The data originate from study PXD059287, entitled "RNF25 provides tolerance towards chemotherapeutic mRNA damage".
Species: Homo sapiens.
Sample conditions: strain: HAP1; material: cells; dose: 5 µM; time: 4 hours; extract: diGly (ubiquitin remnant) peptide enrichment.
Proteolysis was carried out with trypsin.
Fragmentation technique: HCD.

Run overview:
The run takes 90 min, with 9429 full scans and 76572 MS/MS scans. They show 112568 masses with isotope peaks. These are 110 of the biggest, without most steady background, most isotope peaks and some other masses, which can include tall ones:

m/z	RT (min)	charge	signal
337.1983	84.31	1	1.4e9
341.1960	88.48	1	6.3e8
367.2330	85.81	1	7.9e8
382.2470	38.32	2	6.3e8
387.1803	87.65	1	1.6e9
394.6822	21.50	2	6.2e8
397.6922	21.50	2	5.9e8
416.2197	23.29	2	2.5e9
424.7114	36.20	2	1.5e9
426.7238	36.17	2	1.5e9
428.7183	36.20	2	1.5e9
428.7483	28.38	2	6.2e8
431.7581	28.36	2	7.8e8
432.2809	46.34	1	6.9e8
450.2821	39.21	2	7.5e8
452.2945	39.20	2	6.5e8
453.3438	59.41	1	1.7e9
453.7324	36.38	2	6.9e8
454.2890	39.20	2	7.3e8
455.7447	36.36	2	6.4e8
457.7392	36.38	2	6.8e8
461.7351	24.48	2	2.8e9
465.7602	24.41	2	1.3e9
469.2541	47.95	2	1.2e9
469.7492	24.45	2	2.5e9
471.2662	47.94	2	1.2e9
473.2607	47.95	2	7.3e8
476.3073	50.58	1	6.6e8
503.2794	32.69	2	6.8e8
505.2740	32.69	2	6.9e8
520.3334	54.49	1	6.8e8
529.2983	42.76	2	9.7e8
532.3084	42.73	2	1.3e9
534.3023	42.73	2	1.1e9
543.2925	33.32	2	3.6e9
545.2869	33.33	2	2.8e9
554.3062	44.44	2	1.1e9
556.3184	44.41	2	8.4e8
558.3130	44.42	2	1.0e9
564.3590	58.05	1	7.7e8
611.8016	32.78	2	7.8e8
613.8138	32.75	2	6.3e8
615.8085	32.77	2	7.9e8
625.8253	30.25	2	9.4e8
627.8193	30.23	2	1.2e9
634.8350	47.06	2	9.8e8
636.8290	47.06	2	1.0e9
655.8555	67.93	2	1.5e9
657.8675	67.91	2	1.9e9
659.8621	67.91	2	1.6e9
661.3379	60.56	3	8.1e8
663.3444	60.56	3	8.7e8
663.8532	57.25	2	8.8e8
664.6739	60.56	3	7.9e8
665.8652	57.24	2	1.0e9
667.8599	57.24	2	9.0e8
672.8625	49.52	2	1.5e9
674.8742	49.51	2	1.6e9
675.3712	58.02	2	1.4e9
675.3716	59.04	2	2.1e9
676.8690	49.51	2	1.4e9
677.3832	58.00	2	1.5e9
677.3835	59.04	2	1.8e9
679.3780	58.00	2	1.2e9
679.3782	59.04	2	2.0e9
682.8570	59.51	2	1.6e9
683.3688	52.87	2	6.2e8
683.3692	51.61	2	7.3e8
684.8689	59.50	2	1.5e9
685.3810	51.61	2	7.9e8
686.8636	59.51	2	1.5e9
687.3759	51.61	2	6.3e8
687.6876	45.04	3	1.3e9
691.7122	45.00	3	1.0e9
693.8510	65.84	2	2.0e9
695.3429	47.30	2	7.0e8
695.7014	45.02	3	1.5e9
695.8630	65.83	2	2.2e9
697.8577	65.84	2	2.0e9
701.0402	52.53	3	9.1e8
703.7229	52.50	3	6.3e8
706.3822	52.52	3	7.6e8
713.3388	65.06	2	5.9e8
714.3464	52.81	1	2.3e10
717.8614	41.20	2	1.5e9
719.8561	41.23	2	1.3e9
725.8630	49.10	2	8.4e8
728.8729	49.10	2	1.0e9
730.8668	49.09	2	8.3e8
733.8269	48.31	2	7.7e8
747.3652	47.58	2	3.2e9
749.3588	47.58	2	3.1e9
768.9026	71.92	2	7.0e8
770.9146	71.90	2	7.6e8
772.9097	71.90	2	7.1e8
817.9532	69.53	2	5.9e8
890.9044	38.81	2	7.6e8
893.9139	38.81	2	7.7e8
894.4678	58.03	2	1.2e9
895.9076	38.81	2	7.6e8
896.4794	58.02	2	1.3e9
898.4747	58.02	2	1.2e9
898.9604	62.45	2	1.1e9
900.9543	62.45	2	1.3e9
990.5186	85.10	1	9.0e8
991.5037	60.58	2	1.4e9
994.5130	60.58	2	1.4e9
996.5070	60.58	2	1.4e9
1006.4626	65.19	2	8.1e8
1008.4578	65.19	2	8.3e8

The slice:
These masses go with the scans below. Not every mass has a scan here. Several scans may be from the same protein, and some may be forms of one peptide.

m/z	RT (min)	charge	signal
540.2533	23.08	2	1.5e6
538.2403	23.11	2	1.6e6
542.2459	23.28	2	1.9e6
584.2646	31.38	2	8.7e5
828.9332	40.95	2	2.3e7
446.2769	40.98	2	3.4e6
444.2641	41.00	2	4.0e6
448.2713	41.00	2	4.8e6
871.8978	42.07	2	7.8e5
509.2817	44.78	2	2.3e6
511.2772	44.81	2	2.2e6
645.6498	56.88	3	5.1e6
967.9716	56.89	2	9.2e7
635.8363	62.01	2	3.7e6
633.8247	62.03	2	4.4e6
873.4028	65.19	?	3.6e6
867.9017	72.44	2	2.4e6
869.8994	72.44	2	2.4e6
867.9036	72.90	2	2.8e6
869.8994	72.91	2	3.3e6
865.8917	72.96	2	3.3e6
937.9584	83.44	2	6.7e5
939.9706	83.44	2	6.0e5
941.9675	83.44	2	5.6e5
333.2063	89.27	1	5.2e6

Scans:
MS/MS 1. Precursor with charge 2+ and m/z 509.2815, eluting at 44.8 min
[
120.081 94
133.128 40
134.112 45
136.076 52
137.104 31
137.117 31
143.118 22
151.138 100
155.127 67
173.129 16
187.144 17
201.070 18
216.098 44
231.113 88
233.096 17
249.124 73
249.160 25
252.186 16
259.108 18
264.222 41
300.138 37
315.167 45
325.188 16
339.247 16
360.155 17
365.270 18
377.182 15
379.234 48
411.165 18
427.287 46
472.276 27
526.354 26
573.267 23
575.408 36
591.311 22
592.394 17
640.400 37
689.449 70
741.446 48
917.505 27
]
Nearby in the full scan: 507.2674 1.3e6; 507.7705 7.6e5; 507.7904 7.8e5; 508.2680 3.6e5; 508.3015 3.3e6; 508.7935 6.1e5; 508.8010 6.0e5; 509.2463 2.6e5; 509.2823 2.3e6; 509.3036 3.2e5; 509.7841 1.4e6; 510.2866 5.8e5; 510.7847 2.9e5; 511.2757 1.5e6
Peak labels:
y1 +K[Label:2H(4)]: 151.138
y2 +I: 264.222
y3 +Y: 427.287
y4 +V: 526.354
y5 +N: 640.400
y6 +T: 741.446
y1-H2O: 133.128
y1-NH3: 134.112
b2-H2O: 259.108
b3-H2O: 360.155
b5-H2O: 573.267
a2: 249.124
internal TN: 216.098
internal TNV: 315.167
internal NVY: 377.182
imm(F): 120.081
imm(Y): 136.076
Sequence: EFTNVYIK[Label:2H(4)]
How sure: 0.99
Protein: Polyadenylate-binding protein 1 (PABPC1, P11940) (or a close relative)

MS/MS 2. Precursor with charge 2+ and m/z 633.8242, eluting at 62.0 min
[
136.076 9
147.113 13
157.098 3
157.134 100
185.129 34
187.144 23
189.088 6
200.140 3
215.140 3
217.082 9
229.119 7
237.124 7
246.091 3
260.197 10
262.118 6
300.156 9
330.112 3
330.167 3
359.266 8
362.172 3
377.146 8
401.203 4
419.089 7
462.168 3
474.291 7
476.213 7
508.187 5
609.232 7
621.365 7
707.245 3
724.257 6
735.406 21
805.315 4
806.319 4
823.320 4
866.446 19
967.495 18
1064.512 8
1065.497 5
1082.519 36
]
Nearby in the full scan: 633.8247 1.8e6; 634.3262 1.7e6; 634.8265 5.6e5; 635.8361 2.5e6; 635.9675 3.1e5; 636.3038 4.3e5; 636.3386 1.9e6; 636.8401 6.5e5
Peak labels:
y1 +K: 147.113
y2 +I: 260.197
y3 +V: 359.266
y4 +D: 474.291
y5 +F: 621.365
y6 +N: 735.406
y7 +M: 866.446
y8 +T: 967.495
y9 +D: 1082.519
b2 +AL: 185.129
b3 +D: 300.156
b4 +T: 401.203
y9-H2O: 1064.512
y9-NH3: 1065.497
a2: 157.134
internal DT-CO: 189.088
internal DT: 217.082
internal LD: 229.119
internal MN: 246.091
internal NF: 262.118
internal LDT: 330.167
internal FDV: 362.172
internal NFD: 377.146
internal DTMN: 462.168
internal NFDV: 476.213
internal MNFD: 508.187
Sequence: ALDTMNFDVIK
How sure: 0.99
Protein: Polyadenylate-binding protein 1 (PABPC1, P11940) (or a close relative)

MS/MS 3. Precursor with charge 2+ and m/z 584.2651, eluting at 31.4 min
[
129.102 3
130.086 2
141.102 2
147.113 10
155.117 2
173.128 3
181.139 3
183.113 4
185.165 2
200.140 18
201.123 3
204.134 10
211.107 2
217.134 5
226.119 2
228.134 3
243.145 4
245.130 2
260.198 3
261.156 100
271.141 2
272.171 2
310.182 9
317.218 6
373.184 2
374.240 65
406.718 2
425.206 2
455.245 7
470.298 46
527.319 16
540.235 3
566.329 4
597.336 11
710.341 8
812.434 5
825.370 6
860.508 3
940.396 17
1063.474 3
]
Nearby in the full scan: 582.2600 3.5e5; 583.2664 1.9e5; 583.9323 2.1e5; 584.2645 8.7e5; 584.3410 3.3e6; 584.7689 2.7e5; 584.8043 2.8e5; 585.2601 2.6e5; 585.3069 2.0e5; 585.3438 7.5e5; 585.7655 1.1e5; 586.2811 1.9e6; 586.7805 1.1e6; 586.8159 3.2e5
Peak labels:
y1 +R[Label:13C(6)]: 181.139
y2 +E: 310.182
y3 +D: 425.206
y4 +D: 540.235
y6 +GI: 710.341
y7 +D: 825.370
y8 +D: 940.396
b2 +NL: 228.134
b2-NH3: 211.107
a2: 200.140
Sequence: NLDDGIDDER[Label:13C(6)]
How sure: 0.99
Protein: Polyadenylate-binding protein 1 (PABPC1, P11940) (or a close relative)

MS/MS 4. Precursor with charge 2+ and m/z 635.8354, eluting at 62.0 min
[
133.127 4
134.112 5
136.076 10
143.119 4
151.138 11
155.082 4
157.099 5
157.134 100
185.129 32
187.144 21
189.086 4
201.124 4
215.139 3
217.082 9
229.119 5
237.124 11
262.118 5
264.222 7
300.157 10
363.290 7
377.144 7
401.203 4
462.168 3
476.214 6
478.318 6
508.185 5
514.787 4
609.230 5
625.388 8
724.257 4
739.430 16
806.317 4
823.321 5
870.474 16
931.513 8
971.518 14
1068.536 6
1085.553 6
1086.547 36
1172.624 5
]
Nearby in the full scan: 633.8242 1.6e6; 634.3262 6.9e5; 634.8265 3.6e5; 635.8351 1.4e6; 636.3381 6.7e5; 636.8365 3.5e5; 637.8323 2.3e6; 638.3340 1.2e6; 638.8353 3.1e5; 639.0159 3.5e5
Relative to scan 2, this peptide measures about 4.02 Da heavier. Recurring here: scan 2's b2, b3 and b4. Moved by the same mass: scan 2's y1 to 151.138, y2 to 264.222, y3 to 363.290, y4 to 478.318, y5 to 625.388.
Peak labels:
y1 +K[Label:2H(4)]: 151.138
y2 +I: 264.222
y3 +V: 363.290
y4 +D: 478.318
y5 +F: 625.388
y6 +N: 739.430
y7 +M: 870.474
y8 +T: 971.518
y9 +D: 1086.547
b2 +AL: 185.129
b3 +D: 300.157
b4 +T: 401.203
y1-H2O: 133.127
y1-NH3: 134.112
y9-H2O: 1068.536
a2: 157.134
internal DT-CO: 189.086
internal LD-CO: 201.124
internal DT: 217.082
internal LD: 229.119
internal NF: 262.118
internal NFD: 377.144
internal DTMN: 462.168
internal NFDV: 476.214
internal MNFD: 508.185
Sequence: ALDTMNFDVIK[Label:2H(4)]
How sure: 0.99
Protein: Polyadenylate-binding protein 1 (PABPC1, P11940) (or a close relative)

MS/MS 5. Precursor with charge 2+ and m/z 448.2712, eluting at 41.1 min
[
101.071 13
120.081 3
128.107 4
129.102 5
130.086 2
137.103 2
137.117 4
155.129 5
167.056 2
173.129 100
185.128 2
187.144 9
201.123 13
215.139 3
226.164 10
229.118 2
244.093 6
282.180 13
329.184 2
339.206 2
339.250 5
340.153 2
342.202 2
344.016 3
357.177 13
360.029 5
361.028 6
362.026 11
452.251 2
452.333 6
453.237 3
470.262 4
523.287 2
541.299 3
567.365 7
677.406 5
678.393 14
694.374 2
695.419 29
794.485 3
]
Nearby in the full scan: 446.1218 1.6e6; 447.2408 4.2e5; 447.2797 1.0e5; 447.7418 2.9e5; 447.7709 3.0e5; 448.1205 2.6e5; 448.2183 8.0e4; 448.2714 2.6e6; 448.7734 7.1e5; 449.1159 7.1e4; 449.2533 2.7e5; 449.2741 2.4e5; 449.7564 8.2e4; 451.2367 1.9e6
Peak labels:
y1 +K[Label:13C(6)15N(2)]: 155.129
y2 +A: 226.164
y3 +L: 339.250
y4 +L: 452.333
y5 +D: 567.365
y6 +Q: 695.419
y7 +V: 794.485
b2 +TV: 201.123
b3 +Q: 329.184
y1-H2O: 137.117
y6-H2O: 677.406
y6-NH3: 678.393
y6-H2O++: 339.206
a2: 173.129
internal LA: 185.128
internal DL: 229.118
internal QD: 244.093
internal DLL: 342.202
internal QDL: 357.177
internal QDLL: 470.262
imm(Q): 101.071
Sequence: TVQDLLAK[Label:13C(6)15N(2)]
How sure: 0.99
Protein: Tuftelin (TUFT1, Q9NNX1)

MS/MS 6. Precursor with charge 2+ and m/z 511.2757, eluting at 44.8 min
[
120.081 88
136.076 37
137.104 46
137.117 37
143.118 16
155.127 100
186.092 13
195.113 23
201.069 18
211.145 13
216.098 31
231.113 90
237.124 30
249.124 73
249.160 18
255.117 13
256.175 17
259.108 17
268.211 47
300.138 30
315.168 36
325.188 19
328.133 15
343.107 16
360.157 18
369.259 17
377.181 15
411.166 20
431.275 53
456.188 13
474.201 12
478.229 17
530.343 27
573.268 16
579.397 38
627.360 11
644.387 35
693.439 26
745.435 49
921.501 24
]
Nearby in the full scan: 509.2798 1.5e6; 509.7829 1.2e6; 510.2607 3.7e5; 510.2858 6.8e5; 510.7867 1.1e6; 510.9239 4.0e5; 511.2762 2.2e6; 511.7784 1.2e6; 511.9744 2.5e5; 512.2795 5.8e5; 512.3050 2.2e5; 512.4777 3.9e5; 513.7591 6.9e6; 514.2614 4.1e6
Relative to scan 1, the neutral mass is about 3.99 Da heavier. Shifted by that mass: that scan's y1 to 155.127, y2 to 268.211, y3 to 431.275, y4 to 530.343, y5 to 644.387.
Peak labels:
y1 +K[Label:13C(6)15N(2)]: 155.127
y2 +I: 268.211
y3 +Y: 431.275
y4 +V: 530.343
y5 +N: 644.387
y6 +T: 745.435
y1-H2O: 137.117
y5-NH3: 627.360
b2-H2O: 259.108
b3-H2O: 360.157
b4-H2O: 474.201
b5-H2O: 573.268
a2: 249.124
internal TN: 216.098
internal TNV: 315.168
internal NVY: 377.181
internal TNVY: 478.229
imm(F): 120.081
imm(Y): 136.076
Sequence: EFTNVYIK[Label:13C(6)15N(2)]
How sure: 0.99
Protein: Polyadenylate-binding protein 1 (PABPC1, P11940) (or a close relative)

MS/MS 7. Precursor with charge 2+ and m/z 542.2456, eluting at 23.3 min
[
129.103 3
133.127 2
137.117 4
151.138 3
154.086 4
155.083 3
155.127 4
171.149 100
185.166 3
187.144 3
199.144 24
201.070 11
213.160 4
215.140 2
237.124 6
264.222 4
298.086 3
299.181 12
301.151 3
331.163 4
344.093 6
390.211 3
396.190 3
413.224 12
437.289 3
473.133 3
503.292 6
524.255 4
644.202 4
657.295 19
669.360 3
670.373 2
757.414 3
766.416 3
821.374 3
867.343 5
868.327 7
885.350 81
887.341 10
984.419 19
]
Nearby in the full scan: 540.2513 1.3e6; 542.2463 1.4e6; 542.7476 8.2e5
Peak labels:
y1 +K[+8.0142]: 155.127
y3 +GS: 299.181
y4 +N: 413.224
y6 +DE: 657.295
y7 +C[+125.0477]: 885.350
y8 +V: 984.419
b2 +VV: 199.144
y1-H2O: 137.117
y5-H2O: 524.255
y7-H2O: 867.343
y7-NH3: 868.327
a2: 171.149
internal C[+125.0477]D: 344.093
internal C[+125.0477]DE: 473.133
Sequence: VVC[+125.0477]DENGSK[+8.0142]
How sure: 0.90
Protein: Polyadenylate-binding protein 1 (PABPC1, P11940) (or a close relative)

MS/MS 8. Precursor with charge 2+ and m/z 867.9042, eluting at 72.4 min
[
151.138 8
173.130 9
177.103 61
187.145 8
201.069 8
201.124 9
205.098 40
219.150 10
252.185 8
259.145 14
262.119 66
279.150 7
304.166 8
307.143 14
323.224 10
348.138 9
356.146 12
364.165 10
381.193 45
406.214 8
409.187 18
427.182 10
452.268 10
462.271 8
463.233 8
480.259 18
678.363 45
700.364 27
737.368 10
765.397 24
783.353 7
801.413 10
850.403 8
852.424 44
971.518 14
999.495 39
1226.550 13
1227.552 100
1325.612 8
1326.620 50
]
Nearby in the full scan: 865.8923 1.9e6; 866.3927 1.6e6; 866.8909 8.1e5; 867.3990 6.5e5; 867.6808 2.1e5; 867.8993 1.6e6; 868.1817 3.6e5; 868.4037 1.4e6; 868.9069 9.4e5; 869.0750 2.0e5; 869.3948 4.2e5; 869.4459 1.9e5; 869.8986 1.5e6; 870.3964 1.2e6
Peak labels:
y1 +K[+4.0251]: 151.138
y2 +T: 252.185
y3 +A: 323.224
y4 +E: 452.268
y6 +PE: 678.363
y7 +S: 765.397
y8 +S: 852.424
y9 +F: 999.495
y10 +C[+125.0477]: 1227.552
y11 +V: 1326.620
b2 +GF: 205.098
b3 +G: 262.119
b4 +F: 409.187
a2: 177.103
a4: 381.193
internal GFV: 304.166
internal PEE: 356.146
internal PEEA: 427.182
Sequence: GFGFVC[+125.0477]FSSPEEATK[+4.0251]
How sure: 0.90
Protein: Polyadenylate-binding protein 1 (PABPC1, P11940) (or a close relative)

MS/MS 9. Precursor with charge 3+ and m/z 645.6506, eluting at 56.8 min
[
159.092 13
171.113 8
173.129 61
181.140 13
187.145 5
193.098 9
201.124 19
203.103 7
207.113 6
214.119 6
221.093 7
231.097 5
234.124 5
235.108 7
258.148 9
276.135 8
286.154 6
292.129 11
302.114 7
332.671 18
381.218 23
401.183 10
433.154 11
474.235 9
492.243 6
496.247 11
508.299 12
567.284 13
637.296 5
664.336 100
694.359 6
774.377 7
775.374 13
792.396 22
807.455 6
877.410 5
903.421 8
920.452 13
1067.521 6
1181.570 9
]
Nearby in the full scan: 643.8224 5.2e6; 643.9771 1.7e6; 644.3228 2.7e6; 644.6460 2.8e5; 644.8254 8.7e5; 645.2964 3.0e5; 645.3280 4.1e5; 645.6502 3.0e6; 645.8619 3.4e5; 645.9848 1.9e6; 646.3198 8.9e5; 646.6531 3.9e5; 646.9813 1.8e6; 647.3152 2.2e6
Peak labels:
y1 +R[Label:13C(6)]: 181.140
y3 +AE: 381.218
y4 +D: 496.247
y5 +A: 567.284
y6 +P: 664.336
y6++: 332.671
y7 +Q: 792.396
y8 +Q: 920.452
y9 +F: 1067.521
y10 +N: 1181.570
b2 +SL: 201.124
b3 +G: 258.148
b5 +YA: 492.243
y7-H2O: 774.377
y7-NH3: 775.374
y8-NH3: 903.421
b5-H2O: 474.235
b6-H2O: 637.296
a2: 173.129
internal LG: 171.113
internal GY-CO: 193.098
internal YA-CO: 207.113
internal VN: 214.119
internal GY: 221.093
internal YA: 235.108
internal FQ: 276.135
internal GYA: 292.129
Sequence: SLGYAYVNFQQPADAER[Label:13C(6)]
How sure: 0.99
Protein: Polyadenylate-binding protein 1 (PABPC1, P11940) (or a close relative)

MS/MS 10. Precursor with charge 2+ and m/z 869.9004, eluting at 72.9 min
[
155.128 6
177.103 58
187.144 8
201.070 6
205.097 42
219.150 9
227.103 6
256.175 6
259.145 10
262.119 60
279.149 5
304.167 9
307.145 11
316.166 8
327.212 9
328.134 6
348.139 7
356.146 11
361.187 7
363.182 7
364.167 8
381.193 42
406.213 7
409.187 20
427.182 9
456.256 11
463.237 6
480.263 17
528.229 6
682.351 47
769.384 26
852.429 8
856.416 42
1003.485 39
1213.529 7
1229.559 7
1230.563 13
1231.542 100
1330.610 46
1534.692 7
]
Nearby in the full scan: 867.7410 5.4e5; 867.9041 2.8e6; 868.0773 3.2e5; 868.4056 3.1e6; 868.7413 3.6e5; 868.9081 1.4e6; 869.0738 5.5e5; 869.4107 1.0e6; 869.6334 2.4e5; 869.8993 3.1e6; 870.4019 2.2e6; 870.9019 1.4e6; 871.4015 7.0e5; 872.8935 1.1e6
Compared with scan 8, the neutral mass is about 3.99 Da heavier. Recurring here: that scan's b2, b3 and b4. Moved by the same mass: that scan's y1 to 155.128, y2 to 256.175, y3 to 327.212, y4 to 456.256, y6 to 682.351.
Peak labels:
y1 +K[+8.0142]: 155.128
y2 +T: 256.175
y3 +A: 327.212
y4 +E: 456.256
y6 +PE: 682.351
y7 +S: 769.384
y8 +S: 856.416
y9 +F: 1003.485
y10 +C[+125.0477]: 1231.542
y11 +V: 1330.610
y13 +GF: 1534.692
b2 +GF: 205.097
b3 +G: 262.119
b4 +F: 409.187
y10-H2O: 1213.529
a2: 177.103
a4: 381.193
internal PE: 227.103
internal GFV: 304.167
internal VC[+125.0477]: 328.134
internal PEE: 356.146
internal PEEA: 427.182
internal PEEAT: 528.229
Sequence: GFGFVC[+125.0477]FSSPEEATK[+8.0142]
How sure: 0.90
Protein: Polyadenylate-binding protein 1 (PABPC1, P11940) (or a close relative)

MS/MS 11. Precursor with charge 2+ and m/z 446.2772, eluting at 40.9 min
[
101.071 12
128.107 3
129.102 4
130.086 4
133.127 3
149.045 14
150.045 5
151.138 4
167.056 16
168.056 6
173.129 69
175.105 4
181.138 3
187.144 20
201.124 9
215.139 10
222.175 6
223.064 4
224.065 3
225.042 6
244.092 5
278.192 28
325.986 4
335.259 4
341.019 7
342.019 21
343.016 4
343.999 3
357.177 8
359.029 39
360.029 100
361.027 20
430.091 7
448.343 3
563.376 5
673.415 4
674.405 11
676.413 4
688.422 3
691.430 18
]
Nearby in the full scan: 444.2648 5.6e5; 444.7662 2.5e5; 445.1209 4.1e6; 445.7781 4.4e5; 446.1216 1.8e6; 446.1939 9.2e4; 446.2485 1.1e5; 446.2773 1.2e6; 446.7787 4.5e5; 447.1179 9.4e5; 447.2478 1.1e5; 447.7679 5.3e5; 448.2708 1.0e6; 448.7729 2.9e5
Against scan 5, the neutral mass is about 3.99 Da lighter. Shared peaks include scan 5's b2. Moved by the same mass: that scan's y1 to 151.138, y2 to 222.175, y3 to 335.259, y4 to 448.343, y5 to 563.376.
Peak labels:
y1 +K[Label:2H(4)]: 151.138
y2 +A: 222.175
y3 +L: 335.259
y4 +L: 448.343
y5 +D: 563.376
y6 +Q: 691.430
b2 +TV: 201.124
y1-H2O: 133.127
y6-H2O: 673.415
y6-NH3: 674.405
a2: 173.129
internal QDL: 357.177
imm(Q): 101.071
Sequence: TVQDLLAK[Label:2H(4)]
How sure: 0.99
Protein: Tuftelin (TUFT1, Q9NNX1)

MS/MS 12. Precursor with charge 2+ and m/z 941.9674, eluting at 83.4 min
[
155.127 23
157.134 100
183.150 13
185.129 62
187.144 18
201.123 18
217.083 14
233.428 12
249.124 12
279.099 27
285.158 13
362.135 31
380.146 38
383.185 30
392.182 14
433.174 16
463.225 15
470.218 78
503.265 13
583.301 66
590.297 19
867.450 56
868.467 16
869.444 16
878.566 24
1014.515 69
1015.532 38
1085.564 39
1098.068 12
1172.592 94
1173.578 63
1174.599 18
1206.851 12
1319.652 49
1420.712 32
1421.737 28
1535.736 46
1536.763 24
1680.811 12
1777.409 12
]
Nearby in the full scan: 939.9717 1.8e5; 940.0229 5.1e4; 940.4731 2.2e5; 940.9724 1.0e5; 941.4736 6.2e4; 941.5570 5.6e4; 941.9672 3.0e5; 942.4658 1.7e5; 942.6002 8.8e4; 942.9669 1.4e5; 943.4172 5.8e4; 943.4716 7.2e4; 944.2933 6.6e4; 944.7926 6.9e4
Peak labels:
y1 +K[+8.0142]: 155.127
y2 +C[+125.0477]: 383.185
y3 +S: 470.218
y4 +L: 583.301
y7 +GNI: 867.450
y8 +F: 1014.515
y9 +A: 1085.564
y10 +S: 1172.592
y11 +F: 1319.652
y12 +T: 1420.712
y13 +D: 1535.736
b2 +AL: 185.129
b4 +YD: 463.225
y14-H2O: 1680.811
a2: 157.134
internal LS: 201.123
internal DT: 217.083
internal TF: 249.124
internal YD: 279.099
internal GNI: 285.158
internal YDT-H2O: 362.135
internal YDT: 380.146
internal LYD: 392.182
Sequence: ALYDTFSAFGNILSC[+125.0477]K[+8.0142]
How sure: 0.90
Protein: Polyadenylate-binding protein 1 (PABPC1, P11940) (or a close relative)

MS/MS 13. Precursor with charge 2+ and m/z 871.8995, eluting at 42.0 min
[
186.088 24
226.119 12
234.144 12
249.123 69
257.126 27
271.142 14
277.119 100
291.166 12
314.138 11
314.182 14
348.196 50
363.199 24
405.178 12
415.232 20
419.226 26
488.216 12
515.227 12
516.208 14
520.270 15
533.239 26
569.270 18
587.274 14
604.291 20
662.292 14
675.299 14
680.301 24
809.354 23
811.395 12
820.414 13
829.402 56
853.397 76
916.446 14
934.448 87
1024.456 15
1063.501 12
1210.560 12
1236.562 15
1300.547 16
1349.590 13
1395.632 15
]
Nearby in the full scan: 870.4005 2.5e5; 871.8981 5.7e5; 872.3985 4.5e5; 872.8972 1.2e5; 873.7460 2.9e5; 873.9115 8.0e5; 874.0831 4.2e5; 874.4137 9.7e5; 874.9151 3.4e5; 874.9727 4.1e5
Peak labels:
y3 +AK[GG]S: 419.226
y4 +T: 520.270
y8: 934.448
y9 +E: 1063.501
y10 +F: 1210.560
b2 +FE: 277.119
b4 +AG: 405.178
b5 +Q: 533.239
b6 +F: 680.301
b7 +E: 809.354
b13: 1395.632
y5-NH3: 604.291
y8-H2O: 916.446
b5-H2O: 515.227
b5-NH3: 516.208
b6-H2O: 662.292
a2: 249.123
internal GQ: 186.088
internal AGQ: 257.126
internal EPS: 314.138
internal AK[GG]: 314.182
internal TAK[GG]: 415.232
Sequence: FEAGQFEPSETTAK[GG]S
How sure: 0.99
Protein: Cytochrome c oxidase assembly factor 6 homolog (COA6, Q5JTJ3)

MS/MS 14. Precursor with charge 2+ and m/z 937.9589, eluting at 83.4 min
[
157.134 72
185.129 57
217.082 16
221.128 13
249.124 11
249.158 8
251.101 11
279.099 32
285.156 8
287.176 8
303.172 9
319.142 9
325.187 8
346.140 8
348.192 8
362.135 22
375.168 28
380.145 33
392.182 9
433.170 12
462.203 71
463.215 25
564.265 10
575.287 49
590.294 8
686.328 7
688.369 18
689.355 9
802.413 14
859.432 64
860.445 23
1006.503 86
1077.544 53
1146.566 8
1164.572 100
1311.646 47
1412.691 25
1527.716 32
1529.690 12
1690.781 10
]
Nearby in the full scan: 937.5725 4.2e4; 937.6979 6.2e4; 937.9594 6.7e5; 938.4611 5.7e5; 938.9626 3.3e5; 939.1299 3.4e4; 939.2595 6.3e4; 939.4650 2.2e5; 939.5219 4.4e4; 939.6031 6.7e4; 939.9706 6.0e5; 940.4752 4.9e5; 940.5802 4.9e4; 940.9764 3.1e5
Against scan 12, this peptide measures about 8.02 Da lighter. Recurring here: scan 12's b2 and b4. Shifted by that mass: that scan's y2 to 375.168, y3 to 462.203, y4 to 575.287, y7 to 859.432, y8 to 1006.503.
Peak labels:
y2 +C[+125.0477]K: 375.168
y3 +S: 462.203
y4 +L: 575.287
y5 +I: 688.369
y6 +N: 802.413
y7 +G: 859.432
y8 +F: 1006.503
y9 +A: 1077.544
y10 +S: 1164.572
y11 +F: 1311.646
y12 +T: 1412.691
y13 +D: 1527.716
y14 +Y: 1690.781
b2 +AL: 185.129
b3 +Y: 348.192
b4 +D: 463.215
b5 +T: 564.265
y10-H2O: 1146.566
a2: 157.134
internal DT: 217.082
internal TF-CO: 221.128
internal TF: 249.124
internal YD-CO: 251.101
internal YD: 279.099
internal GNI: 285.156
internal FGN: 319.142
internal YDT-H2O: 362.135
internal YDT: 380.145
internal LYD: 392.182
Sequence: ALYDTFSAFGNILSC[+125.0477]K
How sure: 0.90
Protein: Polyadenylate-binding protein 1 (PABPC1, P11940) (or a close relative)

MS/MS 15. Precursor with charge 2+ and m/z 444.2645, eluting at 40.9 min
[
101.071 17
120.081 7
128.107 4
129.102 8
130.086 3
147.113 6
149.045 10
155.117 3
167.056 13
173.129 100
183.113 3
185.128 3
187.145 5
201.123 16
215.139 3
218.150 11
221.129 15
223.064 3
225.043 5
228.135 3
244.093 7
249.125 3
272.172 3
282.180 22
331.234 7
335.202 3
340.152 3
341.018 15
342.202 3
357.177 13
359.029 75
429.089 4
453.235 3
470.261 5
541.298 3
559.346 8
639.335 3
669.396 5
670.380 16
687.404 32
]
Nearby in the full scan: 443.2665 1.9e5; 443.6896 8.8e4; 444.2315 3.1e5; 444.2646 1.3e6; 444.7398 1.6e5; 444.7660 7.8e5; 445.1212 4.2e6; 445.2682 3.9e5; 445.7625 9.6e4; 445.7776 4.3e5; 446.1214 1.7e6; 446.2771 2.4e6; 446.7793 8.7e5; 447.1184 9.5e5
Relative to scan 11, this peptide measures about 4.03 Da lighter. Recurring here: scan 11's b2. Shifted by that mass: that scan's y1 to 147.113, y2 to 218.150, y3 to 331.234, y5 to 559.346, y6 to 687.404.
Peak labels:
y1 +K: 147.113
y2 +A: 218.150
y3 +L: 331.234
y5 +DL: 559.346
y6 +Q: 687.404
b2 +TV: 201.123
b6: 670.380
y1-H2O: 129.102
y1-NH3: 130.086
y6-H2O: 669.396
y6-H2O++: 335.202
b2-H2O: 183.113
a2: 173.129
internal LA: 185.128
internal VQ: 228.135
internal QD: 244.093
internal DLL: 342.202
internal QDL: 357.177
internal QDLL: 470.261
imm(Q): 101.071
Sequence: TVQDLLAK
How sure: 0.99
Protein: Tuftelin (TUFT1, Q9NNX1)

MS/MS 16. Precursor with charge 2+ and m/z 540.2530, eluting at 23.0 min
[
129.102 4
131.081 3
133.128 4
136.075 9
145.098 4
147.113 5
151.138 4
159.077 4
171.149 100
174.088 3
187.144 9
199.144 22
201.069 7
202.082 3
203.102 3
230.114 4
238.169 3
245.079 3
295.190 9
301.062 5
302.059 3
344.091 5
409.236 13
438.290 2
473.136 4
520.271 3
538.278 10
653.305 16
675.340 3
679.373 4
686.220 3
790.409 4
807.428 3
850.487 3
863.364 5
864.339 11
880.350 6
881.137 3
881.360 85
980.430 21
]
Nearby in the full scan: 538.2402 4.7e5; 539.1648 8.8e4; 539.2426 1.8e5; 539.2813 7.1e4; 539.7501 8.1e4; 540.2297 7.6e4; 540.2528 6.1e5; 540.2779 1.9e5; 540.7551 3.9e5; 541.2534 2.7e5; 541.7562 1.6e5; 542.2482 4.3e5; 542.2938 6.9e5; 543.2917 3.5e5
Against scan 7, this peptide measures about 3.99 Da lighter. The peaks in common include scan 7's b2. Shifted by that mass: scan 7's y1 to 151.138, y3 to 295.190, y4 to 409.236, y6 to 653.305, y7 to 881.360.
Peak labels:
y1 +K[+4.0251]: 151.138
y2 +S: 238.169
y3 +G: 295.190
y4 +N: 409.236
y5 +E: 538.278
y6 +D: 653.305
y7 +C[+125.0477]: 881.360
y8 +V: 980.430
b2 +VV: 199.144
y1-H2O: 133.128
y5-H2O: 520.271
y7-NH3: 864.339
a2: 171.149
internal DE: 245.079
internal C[+125.0477]D: 344.091
internal C[+125.0477]DE: 473.136
Sequence: VVC[+125.0477]DENGSK[+4.0251]
How sure: 0.90
Protein: Polyadenylate-binding protein 1 (PABPC1, P11940) (or a close relative)

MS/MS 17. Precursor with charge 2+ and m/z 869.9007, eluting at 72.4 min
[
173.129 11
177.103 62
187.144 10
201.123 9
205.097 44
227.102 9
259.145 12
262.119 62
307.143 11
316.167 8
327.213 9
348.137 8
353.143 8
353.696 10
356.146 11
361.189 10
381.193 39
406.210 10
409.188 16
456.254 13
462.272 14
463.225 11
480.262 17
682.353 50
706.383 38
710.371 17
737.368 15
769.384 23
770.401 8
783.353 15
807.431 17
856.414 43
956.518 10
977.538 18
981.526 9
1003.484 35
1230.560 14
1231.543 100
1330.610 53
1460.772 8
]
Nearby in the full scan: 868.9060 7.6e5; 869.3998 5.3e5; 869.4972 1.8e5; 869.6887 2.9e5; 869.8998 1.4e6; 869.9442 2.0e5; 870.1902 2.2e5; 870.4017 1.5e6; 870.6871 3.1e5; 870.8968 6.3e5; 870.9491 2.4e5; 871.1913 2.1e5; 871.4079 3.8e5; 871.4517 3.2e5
The same precursor as scan 10. Recurring here: scan 10's y3, y4, y6, y7, y8, y9, y10 and y11.
Peak labels:
y3 +ATK[+8.0142]: 327.213
y4 +E: 456.254
y6 +PE: 682.353
y7 +S: 769.384
y8 +S: 856.414
y9 +F: 1003.484
y10 +C[+125.0477]: 1231.543
y11 +V: 1330.610
b2 +GF: 205.097
b3 +G: 262.119
b4 +F: 409.188
a2: 177.103
a4: 381.193
internal PE: 227.102
internal PEE: 356.146
Sequence: GFGFVC[+125.0477]FSSPEEATK[+8.0142]
How sure: 0.90
Protein: Polyadenylate-binding protein 1 (PABPC1, P11940) (or a close relative)

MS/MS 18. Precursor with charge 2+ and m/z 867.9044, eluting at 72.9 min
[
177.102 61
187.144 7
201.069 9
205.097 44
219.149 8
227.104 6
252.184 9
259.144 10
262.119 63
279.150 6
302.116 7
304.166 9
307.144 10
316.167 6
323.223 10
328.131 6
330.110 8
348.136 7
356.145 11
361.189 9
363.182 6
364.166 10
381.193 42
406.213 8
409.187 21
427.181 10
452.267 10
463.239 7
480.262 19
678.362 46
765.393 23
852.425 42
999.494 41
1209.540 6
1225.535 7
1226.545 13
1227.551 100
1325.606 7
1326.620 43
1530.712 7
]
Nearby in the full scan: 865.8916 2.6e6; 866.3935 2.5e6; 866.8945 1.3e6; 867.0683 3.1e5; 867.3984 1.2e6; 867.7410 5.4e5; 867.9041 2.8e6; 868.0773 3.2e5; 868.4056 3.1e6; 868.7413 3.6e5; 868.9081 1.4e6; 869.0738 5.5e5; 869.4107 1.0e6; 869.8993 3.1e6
Same precursor as scan 8 and at about the same time. Shared peaks include scan 8's y3, y4, y6, y7, y8, y9, y10 and y11.
Peak labels:
y2 +TK[+4.0251]: 252.184
y3 +A: 323.223
y4 +E: 452.267
y6 +PE: 678.362
y7 +S: 765.393
y8 +S: 852.425
y9 +F: 999.494
y10 +C[+125.0477]: 1227.551
y11 +V: 1326.620
y13 +GF: 1530.712
b2 +GF: 205.097
b3 +G: 262.119
b4 +F: 409.187
y10-H2O: 1209.540
a2: 177.102
a4: 381.193
internal PE: 227.104
internal GFV: 304.166
internal VC[+125.0477]: 328.131
internal PEE: 356.145
internal PEEA: 427.181
Sequence: GFGFVC[+125.0477]FSSPEEATK[+4.0251]
How sure: 0.90
Protein: Polyadenylate-binding protein 1 (PABPC1, P11940) (or a close relative)

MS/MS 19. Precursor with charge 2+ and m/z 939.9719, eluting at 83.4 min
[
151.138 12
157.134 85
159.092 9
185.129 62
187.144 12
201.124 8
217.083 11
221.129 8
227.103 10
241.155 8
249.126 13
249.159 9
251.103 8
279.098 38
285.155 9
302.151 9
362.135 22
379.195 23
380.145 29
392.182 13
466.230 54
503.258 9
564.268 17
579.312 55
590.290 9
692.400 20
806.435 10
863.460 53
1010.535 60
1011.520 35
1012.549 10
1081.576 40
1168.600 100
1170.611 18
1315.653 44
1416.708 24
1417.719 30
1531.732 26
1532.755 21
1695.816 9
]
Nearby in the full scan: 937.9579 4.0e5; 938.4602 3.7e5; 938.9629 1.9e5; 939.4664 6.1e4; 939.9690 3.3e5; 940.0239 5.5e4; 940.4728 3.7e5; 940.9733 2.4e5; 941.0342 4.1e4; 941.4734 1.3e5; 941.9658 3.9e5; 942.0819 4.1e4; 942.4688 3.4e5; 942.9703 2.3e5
Compared with scan 14, this peptide measures about 4.03 Da heavier. Recurring here: that scan's b2 and b5. Shifted by that mass: scan 14's y2 to 379.195, y3 to 466.230, y4 to 579.312, y5 to 692.400, y6 to 806.435.
Peak labels:
y1 +K[+4.0251]: 151.138
y2 +C[+125.0477]: 379.195
y3 +S: 466.230
y4 +L: 579.312
y5 +I: 692.400
y6 +N: 806.435
y7 +G: 863.460
y8 +F: 1010.535
y9 +A: 1081.576
y10 +S: 1168.600
y11 +F: 1315.653
y12 +T: 1416.708
y13 +D: 1531.732
b2 +AL: 185.129
b5 +YDT: 564.268
a2: 157.134
internal LS: 201.124
internal DT: 217.083
internal TF-CO: 221.129
internal TF: 249.126
internal YD-CO: 251.103
internal YD: 279.098
internal GNI: 285.155
internal YDT-H2O: 362.135
internal YDT: 380.145
internal LYD: 392.182
y12 13C: 1417.719
Sequence: ALYDTFSAFGNILSC[+125.0477]K[+4.0251]
How sure: 0.90
Protein: Polyadenylate-binding protein 1 (PABPC1, P11940) (or a close relative)

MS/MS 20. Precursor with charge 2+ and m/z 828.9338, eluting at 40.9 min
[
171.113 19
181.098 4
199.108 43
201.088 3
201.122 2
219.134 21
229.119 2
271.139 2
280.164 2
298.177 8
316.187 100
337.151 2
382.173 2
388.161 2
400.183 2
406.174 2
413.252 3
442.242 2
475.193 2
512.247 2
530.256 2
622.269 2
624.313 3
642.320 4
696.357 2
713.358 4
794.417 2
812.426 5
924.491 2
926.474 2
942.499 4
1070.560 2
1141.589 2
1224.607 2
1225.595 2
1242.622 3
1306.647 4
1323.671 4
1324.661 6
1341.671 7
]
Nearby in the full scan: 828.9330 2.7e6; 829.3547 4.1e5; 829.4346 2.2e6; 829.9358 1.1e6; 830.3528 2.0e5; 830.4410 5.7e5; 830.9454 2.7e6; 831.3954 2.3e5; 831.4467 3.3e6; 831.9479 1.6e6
Peak labels:
y2 +TV: 219.134
y3 +P: 316.187
b2 +EA: 201.088
b4 +AQ: 400.183
b5 +K[GG]: 642.320
b6 +A: 713.358
b7 +V: 812.426
b8 +N: 926.474
b12: 1242.622
b13 +V: 1341.671
y2-H2O: 201.122
y3-H2O: 298.177
b4-H2O: 382.173
b5-H2O: 624.313
b7-H2O: 794.417
b12-H2O: 1224.607
b12-NH3: 1225.595
b13-H2O: 1323.671
b13-NH3: 1324.661
internal AV: 171.113
internal PT-H2O: 181.098
internal PT: 199.108
internal AAQ: 271.139
internal K[GG]AV: 413.252
internal AQK[GG]: 442.242
Sequence: EAAQK[GG]AVNSATGVPTV
How sure: 0.99
Protein: Polyadenylate-binding protein 1 (PABPC1, P11940)

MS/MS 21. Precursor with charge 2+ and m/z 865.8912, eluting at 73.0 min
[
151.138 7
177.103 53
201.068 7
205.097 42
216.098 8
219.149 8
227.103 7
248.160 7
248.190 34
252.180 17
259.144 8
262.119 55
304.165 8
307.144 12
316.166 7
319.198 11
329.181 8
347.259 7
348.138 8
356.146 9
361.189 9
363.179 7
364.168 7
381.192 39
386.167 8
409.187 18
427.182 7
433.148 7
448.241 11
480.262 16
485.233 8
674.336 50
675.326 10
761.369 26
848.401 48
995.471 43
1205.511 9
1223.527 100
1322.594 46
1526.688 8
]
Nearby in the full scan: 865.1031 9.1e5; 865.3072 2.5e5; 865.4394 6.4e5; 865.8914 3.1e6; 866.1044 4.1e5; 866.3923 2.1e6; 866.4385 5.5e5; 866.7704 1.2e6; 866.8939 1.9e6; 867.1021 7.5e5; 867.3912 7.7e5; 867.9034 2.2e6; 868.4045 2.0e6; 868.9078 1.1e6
Against scan 8, this peptide measures about 4.03 Da lighter. Recurring here: scan 8's b2, b3 and b4. Shifted by that mass: scan 8's y2 to 248.160, y3 to 319.198, y4 to 448.241, y6 to 674.336, y7 to 761.369.
Peak labels:
y2 +TK: 248.160
y3 +A: 319.198
y4 +E: 448.241
y6 +PE: 674.336
y7 +S: 761.369
y7++: 381.192
y8 +S: 848.401
y9 +F: 995.471
y10 +C[+125.0477]: 1223.527
y11 +V: 1322.594
y13 +GF: 1526.688
b2 +GF: 205.097
b3 +G: 262.119
b4 +F: 409.187
y10-H2O: 1205.511
a2: 177.103
internal PE: 227.103
internal GFV: 304.165
internal PEE: 356.146
internal PEEA: 427.182
Sequence: GFGFVC[+125.0477]FSSPEEATK
How sure: 0.90
Protein: Polyadenylate-binding protein 1 (PABPC1, P11940) (or a close relative)

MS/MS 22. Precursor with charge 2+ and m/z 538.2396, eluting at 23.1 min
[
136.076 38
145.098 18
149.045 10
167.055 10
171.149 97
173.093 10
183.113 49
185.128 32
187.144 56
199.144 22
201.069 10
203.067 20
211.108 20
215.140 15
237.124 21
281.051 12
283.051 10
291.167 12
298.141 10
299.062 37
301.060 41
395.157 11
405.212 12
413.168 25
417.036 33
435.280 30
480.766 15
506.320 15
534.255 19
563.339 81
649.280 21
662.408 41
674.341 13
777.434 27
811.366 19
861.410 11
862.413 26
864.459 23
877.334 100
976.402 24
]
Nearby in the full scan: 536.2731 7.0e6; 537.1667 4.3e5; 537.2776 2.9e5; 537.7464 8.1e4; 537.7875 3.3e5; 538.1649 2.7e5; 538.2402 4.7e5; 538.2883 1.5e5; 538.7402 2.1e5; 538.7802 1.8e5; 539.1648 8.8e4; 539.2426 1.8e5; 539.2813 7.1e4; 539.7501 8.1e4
Compared with scan 16, this peptide measures about 4.03 Da lighter. Shared peaks include that scan's b2. Moved by the same mass: scan 16's y3 to 291.167, y4 to 405.212, y5 to 534.255, y6 to 649.280, y7 to 877.334.
Peak labels:
y3 +GSK: 291.167
y4 +N: 405.212
y5 +E: 534.255
y6 +D: 649.280
y7 +C[+125.0477]: 877.334
y8 +V: 976.402
b2 +VV: 199.144
a2: 171.149
Sequence: VVC[+125.0477]DENGSK
How sure: 0.90
Protein: Polyadenylate-binding protein 1 (PABPC1, P11940) (or a close relative)

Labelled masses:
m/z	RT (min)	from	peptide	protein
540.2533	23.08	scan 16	VVC[+125.0477]DENGSK[+4.0251]	PABPC1 (or a close relative)
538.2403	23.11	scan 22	VVC[+125.0477]DENGSK	PABPC1 (or a close relative)
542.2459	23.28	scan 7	VVC[+125.0477]DENGSK[+8.0142]	PABPC1 (or a close relative)
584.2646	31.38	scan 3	NLDDGIDDER[Label:13C(6)]	PABPC1 (or a close relative)
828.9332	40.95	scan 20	EAAQK[GG]AVNSATGVPTV	PABPC1
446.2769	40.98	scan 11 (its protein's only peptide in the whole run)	TVQDLLAK[Label:2H(4)]	TUFT1 (rests on one peptide)
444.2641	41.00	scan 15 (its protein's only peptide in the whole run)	TVQDLLAK	TUFT1 (rests on one peptide)
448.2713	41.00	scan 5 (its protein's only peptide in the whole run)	TVQDLLAK[Label:13C(6)15N(2)]	TUFT1 (rests on one peptide)
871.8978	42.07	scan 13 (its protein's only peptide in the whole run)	FEAGQFEPSETTAK[GG]S	COA6 (rests on one peptide)
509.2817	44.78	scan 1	EFTNVYIK[Label:2H(4)]	PABPC1 (or a close relative)
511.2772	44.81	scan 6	EFTNVYIK[Label:13C(6)15N(2)]	PABPC1 (or a close relative)
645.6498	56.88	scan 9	SLGYAYVNFQQPADAER[Label:13C(6)]	PABPC1 (or a close relative)
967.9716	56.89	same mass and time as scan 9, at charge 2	SLGYAYVNFQQPADAER[Label:13C(6)]	PABPC1 (or a close relative)
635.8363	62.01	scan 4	ALDTMNFDVIK[Label:2H(4)]	PABPC1 (or a close relative)
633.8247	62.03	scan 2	ALDTMNFDVIK	PABPC1 (or a close relative)
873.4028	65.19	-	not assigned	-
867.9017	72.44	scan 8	GFGFVC[+125.0477]FSSPEEATK[+4.0251]	PABPC1 (or a close relative)
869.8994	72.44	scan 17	GFGFVC[+125.0477]FSSPEEATK[+8.0142]	PABPC1 (or a close relative)
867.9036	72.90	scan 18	GFGFVC[+125.0477]FSSPEEATK[+4.0251]	PABPC1 (or a close relative)
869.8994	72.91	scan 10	GFGFVC[+125.0477]FSSPEEATK[+8.0142]	PABPC1 (or a close relative)
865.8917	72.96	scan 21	GFGFVC[+125.0477]FSSPEEATK	PABPC1 (or a close relative)
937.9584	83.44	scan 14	ALYDTFSAFGNILSC[+125.0477]K	PABPC1 (or a close relative)
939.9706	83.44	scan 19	ALYDTFSAFGNILSC[+125.0477]K[+4.0251]	PABPC1 (or a close relative)
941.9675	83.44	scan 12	ALYDTFSAFGNILSC[+125.0477]K[+8.0142]	PABPC1 (or a close relative)
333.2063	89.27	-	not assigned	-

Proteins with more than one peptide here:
- Scans 1, 2, 3, 4, 6, 7, 8, 9, 10, 12, 14, 16, 17, 18, 19, 20, 21 and 22: 8 peptides of Polyadenylate-binding protein 1 (PABPC1, P11940). These scans cover residues 51-78, 114-138, 189-196, 300-309, 334-348 and 621-636 of its 636 residues. 7 of the peptides could also come from a close relative.